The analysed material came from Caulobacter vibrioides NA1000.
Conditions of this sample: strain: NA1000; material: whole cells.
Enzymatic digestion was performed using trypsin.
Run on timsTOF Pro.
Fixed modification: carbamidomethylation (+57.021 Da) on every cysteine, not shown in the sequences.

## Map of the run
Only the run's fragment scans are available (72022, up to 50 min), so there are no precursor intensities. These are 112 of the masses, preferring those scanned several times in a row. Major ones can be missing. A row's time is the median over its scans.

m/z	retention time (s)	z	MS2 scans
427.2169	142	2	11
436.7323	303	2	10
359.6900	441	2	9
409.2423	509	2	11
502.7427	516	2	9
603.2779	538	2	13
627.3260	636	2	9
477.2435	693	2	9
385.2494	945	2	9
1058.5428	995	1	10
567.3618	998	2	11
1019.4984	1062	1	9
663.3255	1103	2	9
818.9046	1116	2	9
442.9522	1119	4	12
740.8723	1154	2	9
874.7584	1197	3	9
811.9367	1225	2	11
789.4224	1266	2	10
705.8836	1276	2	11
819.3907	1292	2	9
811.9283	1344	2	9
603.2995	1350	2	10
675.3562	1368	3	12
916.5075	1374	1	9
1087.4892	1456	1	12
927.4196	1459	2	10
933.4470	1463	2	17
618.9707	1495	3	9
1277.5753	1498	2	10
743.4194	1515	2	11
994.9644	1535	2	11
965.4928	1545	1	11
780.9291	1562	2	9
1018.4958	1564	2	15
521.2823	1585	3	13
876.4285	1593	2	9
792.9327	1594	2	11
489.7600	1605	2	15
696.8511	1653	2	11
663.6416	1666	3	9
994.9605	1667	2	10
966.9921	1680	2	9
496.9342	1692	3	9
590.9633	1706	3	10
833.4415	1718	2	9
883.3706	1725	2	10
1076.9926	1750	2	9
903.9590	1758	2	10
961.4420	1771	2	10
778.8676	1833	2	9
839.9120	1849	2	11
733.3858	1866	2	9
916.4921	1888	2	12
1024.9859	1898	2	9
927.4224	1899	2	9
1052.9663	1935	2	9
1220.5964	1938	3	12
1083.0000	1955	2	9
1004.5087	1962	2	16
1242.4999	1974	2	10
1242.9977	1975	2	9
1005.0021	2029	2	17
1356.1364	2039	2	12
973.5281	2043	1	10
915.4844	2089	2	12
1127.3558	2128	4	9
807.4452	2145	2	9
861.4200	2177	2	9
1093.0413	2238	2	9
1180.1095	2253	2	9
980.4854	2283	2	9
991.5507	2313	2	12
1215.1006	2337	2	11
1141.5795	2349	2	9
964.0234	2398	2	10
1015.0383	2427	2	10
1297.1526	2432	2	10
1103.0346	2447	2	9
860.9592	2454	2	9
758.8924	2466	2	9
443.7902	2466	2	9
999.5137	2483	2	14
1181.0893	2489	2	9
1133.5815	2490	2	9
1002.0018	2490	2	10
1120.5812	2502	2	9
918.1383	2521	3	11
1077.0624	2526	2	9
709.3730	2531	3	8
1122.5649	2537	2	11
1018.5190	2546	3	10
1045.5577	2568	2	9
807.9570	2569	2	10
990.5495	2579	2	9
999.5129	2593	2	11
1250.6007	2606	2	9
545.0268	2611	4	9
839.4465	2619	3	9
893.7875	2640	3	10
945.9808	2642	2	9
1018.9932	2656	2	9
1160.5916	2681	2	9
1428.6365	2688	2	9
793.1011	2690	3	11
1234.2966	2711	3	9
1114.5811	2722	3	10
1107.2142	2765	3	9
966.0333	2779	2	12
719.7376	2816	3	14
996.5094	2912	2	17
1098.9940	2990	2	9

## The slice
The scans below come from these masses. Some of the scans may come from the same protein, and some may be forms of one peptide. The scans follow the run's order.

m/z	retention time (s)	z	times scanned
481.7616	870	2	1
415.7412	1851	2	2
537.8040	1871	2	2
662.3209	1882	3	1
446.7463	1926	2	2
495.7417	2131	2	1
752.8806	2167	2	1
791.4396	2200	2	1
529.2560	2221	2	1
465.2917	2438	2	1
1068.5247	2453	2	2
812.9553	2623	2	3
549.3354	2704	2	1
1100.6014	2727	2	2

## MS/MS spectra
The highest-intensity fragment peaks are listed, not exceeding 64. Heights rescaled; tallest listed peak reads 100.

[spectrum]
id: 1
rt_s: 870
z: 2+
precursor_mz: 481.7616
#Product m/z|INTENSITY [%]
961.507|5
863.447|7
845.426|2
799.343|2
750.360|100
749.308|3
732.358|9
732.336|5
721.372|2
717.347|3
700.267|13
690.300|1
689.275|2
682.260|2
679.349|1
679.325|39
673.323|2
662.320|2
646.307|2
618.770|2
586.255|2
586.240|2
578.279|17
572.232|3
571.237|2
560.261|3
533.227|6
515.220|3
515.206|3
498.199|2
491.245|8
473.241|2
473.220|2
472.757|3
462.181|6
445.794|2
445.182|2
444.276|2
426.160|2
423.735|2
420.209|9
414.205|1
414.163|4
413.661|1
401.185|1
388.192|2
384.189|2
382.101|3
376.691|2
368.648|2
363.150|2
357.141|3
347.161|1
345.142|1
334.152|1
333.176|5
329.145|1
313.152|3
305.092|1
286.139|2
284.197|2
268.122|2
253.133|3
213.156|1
Peptide candidates:
1) VIATSASDAK (0.99)
Identified fragments: 333.176 y3+ | 420.209 y4+ | 491.245 y5+ | 578.279 y6+ | 679.325 y7+ | 750.360 y8+ | 863.447 y9+ | 213.156 b2+ | 284.197 b3+ | 560.261 y6-H2O+ | 732.358 y8-H2O+ | 845.426 y9-H2O+ | 472.757 precursor-H2O++ | 473.241 precursor-NH3++ | 345.142 int(ASDA)

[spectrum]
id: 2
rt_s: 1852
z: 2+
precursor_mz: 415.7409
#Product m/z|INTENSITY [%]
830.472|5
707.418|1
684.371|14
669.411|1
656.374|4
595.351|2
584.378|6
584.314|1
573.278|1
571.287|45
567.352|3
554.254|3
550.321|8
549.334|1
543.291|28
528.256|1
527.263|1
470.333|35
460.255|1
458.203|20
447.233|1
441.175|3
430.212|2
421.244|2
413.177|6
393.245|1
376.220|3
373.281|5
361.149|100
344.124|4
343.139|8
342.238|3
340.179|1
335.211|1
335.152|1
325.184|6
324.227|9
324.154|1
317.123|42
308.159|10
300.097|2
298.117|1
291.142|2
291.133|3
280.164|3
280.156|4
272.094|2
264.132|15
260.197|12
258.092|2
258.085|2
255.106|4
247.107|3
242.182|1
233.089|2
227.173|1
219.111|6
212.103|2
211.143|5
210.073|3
Peptide candidates:
1) VNM[Oxidation]PLIK (0.55)
Identified fragments: 260.197 y2+ | 373.281 y3+ | 470.333 y4+ | 361.149 b3+ | 458.203 b4+ | 571.287 b5+ | 684.371 b6+ | 242.182 y2-H2O+ | 343.139 b3-H2O+ | 344.124 b3-NH3+ | 441.175 b4-NH3+ | 554.254 b5-NH3+ | 430.212 a4+ | 543.291 a5+ | 656.374 a6+ | 830.472 precursor+ | 211.143 int(PL) | 227.173 int(LI) | 324.227 int(PLI)

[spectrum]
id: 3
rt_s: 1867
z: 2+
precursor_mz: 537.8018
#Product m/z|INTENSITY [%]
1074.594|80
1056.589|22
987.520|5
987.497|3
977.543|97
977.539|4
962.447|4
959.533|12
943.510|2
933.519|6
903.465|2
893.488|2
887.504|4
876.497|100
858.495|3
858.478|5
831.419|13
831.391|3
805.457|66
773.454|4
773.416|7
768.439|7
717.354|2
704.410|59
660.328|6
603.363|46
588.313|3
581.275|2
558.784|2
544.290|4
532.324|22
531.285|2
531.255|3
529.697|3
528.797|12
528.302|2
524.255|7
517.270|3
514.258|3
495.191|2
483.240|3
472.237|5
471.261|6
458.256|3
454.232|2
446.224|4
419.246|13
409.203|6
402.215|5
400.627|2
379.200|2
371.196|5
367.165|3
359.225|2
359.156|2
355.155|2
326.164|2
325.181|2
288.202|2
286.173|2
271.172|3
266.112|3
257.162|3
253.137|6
Peptide candidates:
1) PTATTAIMLR (0.99)
Identified fragments: 288.202 y2+ | 419.246 y3+ | 532.324 y4+ | 603.363 y5+ | 704.410 y6+ | 805.457 y7+ | 876.497 y8+ | 977.543 y9+ | 371.196 b4+ | 472.237 b5+ | 271.172 y2-NH3+ | 402.215 y3-NH3+ | 959.533 y9-H2O+ | 454.232 b5-H2O+ | 528.797 precursor-H2O++ | 1074.594 precursor+ | 286.173 int(TAI)

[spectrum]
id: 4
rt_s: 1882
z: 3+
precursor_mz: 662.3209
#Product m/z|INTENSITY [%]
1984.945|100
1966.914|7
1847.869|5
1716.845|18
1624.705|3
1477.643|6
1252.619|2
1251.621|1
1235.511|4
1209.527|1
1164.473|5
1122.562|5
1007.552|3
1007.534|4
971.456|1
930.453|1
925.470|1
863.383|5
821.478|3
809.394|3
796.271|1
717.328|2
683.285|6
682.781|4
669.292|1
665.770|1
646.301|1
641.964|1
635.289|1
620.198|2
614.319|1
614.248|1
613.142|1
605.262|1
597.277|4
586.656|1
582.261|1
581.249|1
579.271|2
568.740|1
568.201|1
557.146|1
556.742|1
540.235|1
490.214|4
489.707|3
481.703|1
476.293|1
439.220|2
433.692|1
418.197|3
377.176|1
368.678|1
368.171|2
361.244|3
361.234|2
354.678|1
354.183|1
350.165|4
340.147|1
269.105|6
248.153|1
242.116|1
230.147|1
Peptide candidates:
1) HMVAASHEN[Deamidated]GEAELFLTK (0.99)
Identified fragments: 361.244 y3+ | 821.478 y7+ | 1007.534 y9+ | 1122.562 y10+ | 1251.621 y11+ | 809.394 y15++ | 1716.845 y16+ | 1847.869 y17+ | 269.105 b2+ | 368.171 b3+ | 439.220 b4+ | 597.277 b6+ | 863.383 b8+ | 489.707 b9++ | 1164.473 b11+ | 1235.511 b12+ | 682.781 b13++ | 1477.643 b14+ | 1624.705 b15+ | 230.147 y2-H2O+ | 350.165 b3-H2O+ | 579.271 b6-H2O+ | 1984.945 precursor+ | 490.214 b9++ iso1 | 683.285 b13++ iso1

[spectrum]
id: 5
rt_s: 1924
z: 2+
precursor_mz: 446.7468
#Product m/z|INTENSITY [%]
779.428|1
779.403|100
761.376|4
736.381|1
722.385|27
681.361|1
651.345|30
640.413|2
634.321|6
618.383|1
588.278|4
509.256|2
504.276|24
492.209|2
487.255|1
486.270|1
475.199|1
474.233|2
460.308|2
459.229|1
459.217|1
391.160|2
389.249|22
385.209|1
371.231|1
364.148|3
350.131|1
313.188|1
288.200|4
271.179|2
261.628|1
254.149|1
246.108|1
Peptide candidates:
1) IGAFDTLR (0.99)
Identified fragments: 288.200 y2+ | 389.249 y3+ | 504.276 y4+ | 651.345 y5+ | 722.385 y6+ | 779.403 y7+ | 271.179 y2-NH3+ | 486.270 y4-H2O+ | 487.255 y4-NH3+ | 634.321 y5-NH3+ | 364.148 int(FDT) | 391.160 int(GAFD)

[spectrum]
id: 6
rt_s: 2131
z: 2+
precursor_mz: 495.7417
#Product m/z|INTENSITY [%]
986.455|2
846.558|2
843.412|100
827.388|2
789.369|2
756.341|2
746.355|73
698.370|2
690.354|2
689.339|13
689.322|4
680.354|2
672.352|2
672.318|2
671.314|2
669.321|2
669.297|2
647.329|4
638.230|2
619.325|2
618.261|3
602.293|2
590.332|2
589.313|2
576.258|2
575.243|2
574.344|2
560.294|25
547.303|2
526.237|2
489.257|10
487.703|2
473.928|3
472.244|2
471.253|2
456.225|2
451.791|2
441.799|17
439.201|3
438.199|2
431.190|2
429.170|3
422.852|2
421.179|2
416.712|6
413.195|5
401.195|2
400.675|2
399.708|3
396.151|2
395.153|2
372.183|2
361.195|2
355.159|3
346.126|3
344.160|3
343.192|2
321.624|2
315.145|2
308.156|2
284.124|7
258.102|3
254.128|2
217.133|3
Peptide candidates:
1) FPGEAQWR (0.99)
Identified fragments: 361.195 y2+ | 489.257 y3+ | 560.294 y4+ | 689.339 y5+ | 746.355 y6+ | 843.412 y7+ | 431.190 b4+ | 671.314 y5-H2O+ | 672.318 y5-NH3+ | 217.133 a2+ | 284.124 int(PGE) | 315.145 int(QW) | 355.159 int(PGEA) | 669.297 int(PGEAQW)

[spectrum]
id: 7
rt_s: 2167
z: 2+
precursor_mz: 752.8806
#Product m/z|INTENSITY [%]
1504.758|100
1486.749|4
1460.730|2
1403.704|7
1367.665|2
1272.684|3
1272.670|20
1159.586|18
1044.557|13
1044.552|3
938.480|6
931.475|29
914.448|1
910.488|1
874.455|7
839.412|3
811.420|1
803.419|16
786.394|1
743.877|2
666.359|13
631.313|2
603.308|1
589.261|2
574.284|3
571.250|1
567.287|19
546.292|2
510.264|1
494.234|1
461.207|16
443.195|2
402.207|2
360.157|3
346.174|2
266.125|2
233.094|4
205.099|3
Peptide candidates:
1) TMLDIGAHVGSFTR (0.99)
Identified fragments: 510.264 y4+ | 567.287 y5+ | 666.359 y6+ | 803.419 y7+ | 402.207 y7++ | 874.455 y8+ | 931.475 y9+ | 1044.557 y10+ | 1159.586 y11+ | 1272.670 y12+ | 1403.704 y13+ | 233.094 b2+ | 346.174 b3+ | 461.207 b4+ | 574.284 b5+ | 631.313 b6+ | 839.412 b8+ | 938.480 b9+ | 786.394 y7-NH3+ | 914.448 y9-NH3+ | 443.195 b4-H2O+ | 205.099 a2+ | 546.292 a5+ | 743.877 precursor-H2O++ | 1504.758 precursor+ | 266.125 int(GAH) | 360.157 int(MLD)

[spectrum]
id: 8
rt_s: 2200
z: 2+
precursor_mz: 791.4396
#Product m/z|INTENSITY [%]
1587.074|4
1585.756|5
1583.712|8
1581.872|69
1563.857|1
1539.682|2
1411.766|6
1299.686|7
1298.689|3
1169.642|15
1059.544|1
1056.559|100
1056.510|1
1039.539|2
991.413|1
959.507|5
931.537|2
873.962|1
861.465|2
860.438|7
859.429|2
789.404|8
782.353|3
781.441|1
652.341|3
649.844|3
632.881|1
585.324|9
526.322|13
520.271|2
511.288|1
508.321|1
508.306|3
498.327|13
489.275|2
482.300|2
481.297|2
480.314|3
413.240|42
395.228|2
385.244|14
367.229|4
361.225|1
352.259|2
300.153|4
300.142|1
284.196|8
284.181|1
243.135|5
Peptide candidates:
1) GLIEIPVAHYQSVR (0.99)
Identified fragments: 489.275 y4+ | 652.341 y5+ | 789.404 y6+ | 860.438 y7+ | 959.507 y8+ | 1056.559 y9+ | 1169.642 y10+ | 585.324 y10++ | 1298.689 y11+ | 649.844 y11++ | 1411.766 y12+ | 284.196 b3+ | 413.240 b4+ | 526.322 b5+ | 1039.539 y9-NH3+ | 520.271 y9-NH3++ | 395.228 b4-H2O+ | 508.306 b5-H2O+ | 385.244 a4+ | 498.327 a5+ | 1581.872 precursor+ | 243.135 int(IE)

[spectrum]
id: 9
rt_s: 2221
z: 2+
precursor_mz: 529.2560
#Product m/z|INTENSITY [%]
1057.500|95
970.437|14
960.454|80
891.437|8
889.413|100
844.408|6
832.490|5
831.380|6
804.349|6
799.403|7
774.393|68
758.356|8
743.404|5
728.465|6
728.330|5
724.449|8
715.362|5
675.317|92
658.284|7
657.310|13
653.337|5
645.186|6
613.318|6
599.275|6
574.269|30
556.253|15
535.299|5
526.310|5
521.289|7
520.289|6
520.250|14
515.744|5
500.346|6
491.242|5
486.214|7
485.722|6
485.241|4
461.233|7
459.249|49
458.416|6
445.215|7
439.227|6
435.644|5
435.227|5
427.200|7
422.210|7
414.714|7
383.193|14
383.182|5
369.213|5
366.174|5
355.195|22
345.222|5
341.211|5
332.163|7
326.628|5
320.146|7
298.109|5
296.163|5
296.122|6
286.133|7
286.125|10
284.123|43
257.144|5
Peptide candidates:
1) PADVTDFHR (0.99)
Identified fragments: 459.249 y3+ | 574.269 y4+ | 675.317 y5+ | 774.393 y6+ | 889.413 y7+ | 445.215 y7++ | 960.454 y8+ | 284.123 b3+ | 383.193 b4+ | 599.275 b6+ | 556.253 y4-H2O+ | 657.310 y5-H2O+ | 658.284 y5-NH3+ | 728.330 b7-H2O+ | 355.195 a4+ | 520.250 precursor-H2O++

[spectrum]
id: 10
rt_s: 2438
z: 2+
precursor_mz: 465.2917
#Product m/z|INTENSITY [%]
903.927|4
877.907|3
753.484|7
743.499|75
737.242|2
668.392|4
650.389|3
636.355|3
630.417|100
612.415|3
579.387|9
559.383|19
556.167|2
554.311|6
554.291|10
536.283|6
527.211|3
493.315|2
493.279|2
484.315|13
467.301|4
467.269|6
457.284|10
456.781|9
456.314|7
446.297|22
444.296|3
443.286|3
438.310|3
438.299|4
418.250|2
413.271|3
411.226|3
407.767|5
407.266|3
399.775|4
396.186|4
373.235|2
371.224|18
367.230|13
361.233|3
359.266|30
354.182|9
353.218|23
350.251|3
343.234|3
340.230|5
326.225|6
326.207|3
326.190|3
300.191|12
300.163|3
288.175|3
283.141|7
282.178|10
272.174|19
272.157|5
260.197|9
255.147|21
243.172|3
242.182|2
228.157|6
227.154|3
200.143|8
Peptide candidates:
1) WLALSVIK (0.99)
Identified fragments: 260.197 y2+ | 359.266 y3+ | 446.297 y4+ | 559.383 y5+ | 630.417 y6+ | 743.499 y7+ | 243.172 y2-NH3+ | 612.415 y6-H2O+ | 272.174 a2+ | 456.781 precursor-NH3++ | 282.178 int(LSV-H2O) | 300.191 int(LSV) | 457.284 precursor-NH3++ iso1

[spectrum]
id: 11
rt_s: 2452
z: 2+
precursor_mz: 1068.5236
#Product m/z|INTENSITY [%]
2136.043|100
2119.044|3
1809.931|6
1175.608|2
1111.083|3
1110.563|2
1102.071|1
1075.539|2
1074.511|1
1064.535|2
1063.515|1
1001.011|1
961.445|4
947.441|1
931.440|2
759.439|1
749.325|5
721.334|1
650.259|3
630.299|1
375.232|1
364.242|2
Peptide candidates:
1) YYHDAVSLILCEPLSAER (0.90)
Identified fragments: 961.445 y8+ | 1074.511 y9+ | 1809.931 y16+ | 650.259 b5+ | 749.325 b6+ | 1175.608 b10+ | 931.440 b8-H2O+ | 721.334 a6+ | 2136.043 precursor+

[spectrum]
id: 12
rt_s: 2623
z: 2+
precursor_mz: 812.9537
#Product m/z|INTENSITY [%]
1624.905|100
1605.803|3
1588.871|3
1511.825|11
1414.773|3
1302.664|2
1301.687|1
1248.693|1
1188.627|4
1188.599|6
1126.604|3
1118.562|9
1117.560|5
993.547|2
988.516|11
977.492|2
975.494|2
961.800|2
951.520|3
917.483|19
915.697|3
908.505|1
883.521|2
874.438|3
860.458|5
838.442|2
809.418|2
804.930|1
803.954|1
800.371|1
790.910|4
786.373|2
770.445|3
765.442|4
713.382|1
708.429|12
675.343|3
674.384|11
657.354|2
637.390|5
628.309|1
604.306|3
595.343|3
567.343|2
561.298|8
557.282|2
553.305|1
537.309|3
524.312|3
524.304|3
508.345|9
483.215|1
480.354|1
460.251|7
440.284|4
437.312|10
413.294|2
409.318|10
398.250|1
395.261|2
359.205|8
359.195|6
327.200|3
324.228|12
Peptide candidates:
1) LPLIAEAGWITTPSR (0.99)
Identified fragments: 359.205 y3+ | 460.251 y4+ | 561.298 y5+ | 674.384 y6+ | 860.458 y7+ | 917.483 y8+ | 988.516 y9+ | 1117.560 y10+ | 1188.599 y11+ | 1301.687 y12+ | 1414.773 y13+ | 1511.825 y14+ | 324.228 b3+ | 437.312 b4+ | 508.345 b5+ | 637.390 b6+ | 708.429 b7+ | 765.442 b8+ | 951.520 b9+ | 657.354 y6-NH3+ | 1248.693 b12-H2O+ | 409.318 a4+ | 480.354 a5+ | 803.954 precursor-H2O++ | 1624.905 precursor+ | 524.304 int(PLIAE) | 595.343 int(PLIAEA)
Likely also present: ALAALPGVEQAQVVLTAQAAEGATR [z=3] - 327.200 b4+ | 440.284 b5+ | 604.306 y6+ | 675.343 y7+ | 874.438 y9+

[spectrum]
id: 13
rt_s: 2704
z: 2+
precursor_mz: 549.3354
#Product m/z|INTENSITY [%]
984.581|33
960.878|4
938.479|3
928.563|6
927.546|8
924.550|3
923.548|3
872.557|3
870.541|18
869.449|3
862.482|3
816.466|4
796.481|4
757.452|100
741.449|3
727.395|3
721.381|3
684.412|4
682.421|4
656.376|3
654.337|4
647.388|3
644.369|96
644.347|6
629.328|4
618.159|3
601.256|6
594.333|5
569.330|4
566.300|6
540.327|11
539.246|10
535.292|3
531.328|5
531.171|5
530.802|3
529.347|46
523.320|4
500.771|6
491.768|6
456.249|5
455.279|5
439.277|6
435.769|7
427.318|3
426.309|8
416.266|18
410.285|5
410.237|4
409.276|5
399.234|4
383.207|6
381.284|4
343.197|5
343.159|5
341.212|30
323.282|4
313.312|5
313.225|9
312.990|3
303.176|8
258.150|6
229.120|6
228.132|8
Peptide candidates:
1) LGGLLDLLQR (0.99)
Identified fragments: 303.176 y2+ | 416.266 y3+ | 529.347 y4+ | 644.369 y5+ | 757.452 y6+ | 870.541 y7+ | 435.769 y7++ | 927.546 y8+ | 984.581 y9+ | 228.132 b3+ | 341.212 b4+ | 569.330 b6+ | 682.421 b7+ | 923.548 b9+ | 399.234 y3-NH3+ | 455.279 y8-H2O++ | 540.327 precursor-H2O++ | 924.550 b9+ iso1

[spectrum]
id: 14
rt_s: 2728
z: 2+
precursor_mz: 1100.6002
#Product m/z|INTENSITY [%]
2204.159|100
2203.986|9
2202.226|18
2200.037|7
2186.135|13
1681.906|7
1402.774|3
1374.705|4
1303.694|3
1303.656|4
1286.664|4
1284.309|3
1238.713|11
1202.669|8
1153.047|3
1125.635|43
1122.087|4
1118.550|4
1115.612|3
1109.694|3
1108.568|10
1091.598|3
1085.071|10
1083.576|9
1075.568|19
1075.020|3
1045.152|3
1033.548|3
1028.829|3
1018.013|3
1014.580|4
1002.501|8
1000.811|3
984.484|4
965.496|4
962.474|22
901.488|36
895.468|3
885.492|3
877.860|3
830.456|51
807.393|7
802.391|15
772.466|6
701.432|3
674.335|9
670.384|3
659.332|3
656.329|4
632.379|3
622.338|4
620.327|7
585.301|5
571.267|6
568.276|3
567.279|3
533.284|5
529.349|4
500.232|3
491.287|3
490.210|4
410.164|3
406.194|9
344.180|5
Peptide candidates:
1) YEILTGEGVLPGQAAATALLGR (0.90)
Identified fragments: 529.349 y5+ | 701.432 y7+ | 772.466 y8+ | 1125.635 y12+ | 1238.713 y13+ | 1681.906 y18+ | 406.194 b3+ | 620.327 b5+ | 962.474 b9+ | 1075.568 b10+ | 659.332 b6-H2O+ | 1091.598 precursor-H2O++

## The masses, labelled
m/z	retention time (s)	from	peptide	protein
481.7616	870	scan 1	VIATSASDAK	Quinone oxidoreductase (A0A0H3C6C3)
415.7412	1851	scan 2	VNM[Oxidation]PLIK (uncertain)	Quinone oxidoreductase (A0A0H3C6C3), if the peptide is right
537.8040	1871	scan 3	PTATTAIMLR	FkbM methyltransferase family protein (A0A0H3C7G3)
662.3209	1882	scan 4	HMVAASHEN[Deamidated]GEAELFLTK	FkbM methyltransferase family protein (A0A0H3C7G3)
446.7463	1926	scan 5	IGAFDTLR	FkbM methyltransferase family protein (A0A0H3C7G3)
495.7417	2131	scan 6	FPGEAQWR	FkbM methyltransferase family protein (A0A0H3C7G3)
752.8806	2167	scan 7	TMLDIGAHVGSFTR	FkbM methyltransferase family protein (A0A0H3C7G3)
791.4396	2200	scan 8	GLIEIPVAHYQSVR	FkbM methyltransferase family protein (A0A0H3C7G3)
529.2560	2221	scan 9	PADVTDFHR	FkbM methyltransferase family protein (A0A0H3C7G3)
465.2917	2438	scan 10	WLALSVIK	FkbM methyltransferase family protein (A0A0H3C7G3)
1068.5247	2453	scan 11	YYHDAVSLILCEPLSAER	FkbM methyltransferase family protein (A0A0H3C7G3)
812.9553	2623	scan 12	LPLIAEAGWITTPSR	FkbM methyltransferase family protein (A0A0H3C7G3)
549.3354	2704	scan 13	LGGLLDLLQR	FkbM methyltransferase family protein (A0A0H3C7G3)
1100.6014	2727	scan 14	YEILTGEGVLPGQAAATALLGR	FkbM methyltransferase family protein (A0A0H3C7G3)

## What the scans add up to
- Scans 3, 4, 5, 6, 7, 8, 9, 10, 11, 12, 13 and 14: 12 peptides of FkbM methyltransferase family protein (CCNA_01165, A0A0H3C7G3). These scans cover residues 24-37, 69-86, 186-194, 319-333, 375-382, 400-421, 469-486, 584-591, 647-660, 664-673, 724-733 and 773-780 of its 812 residues.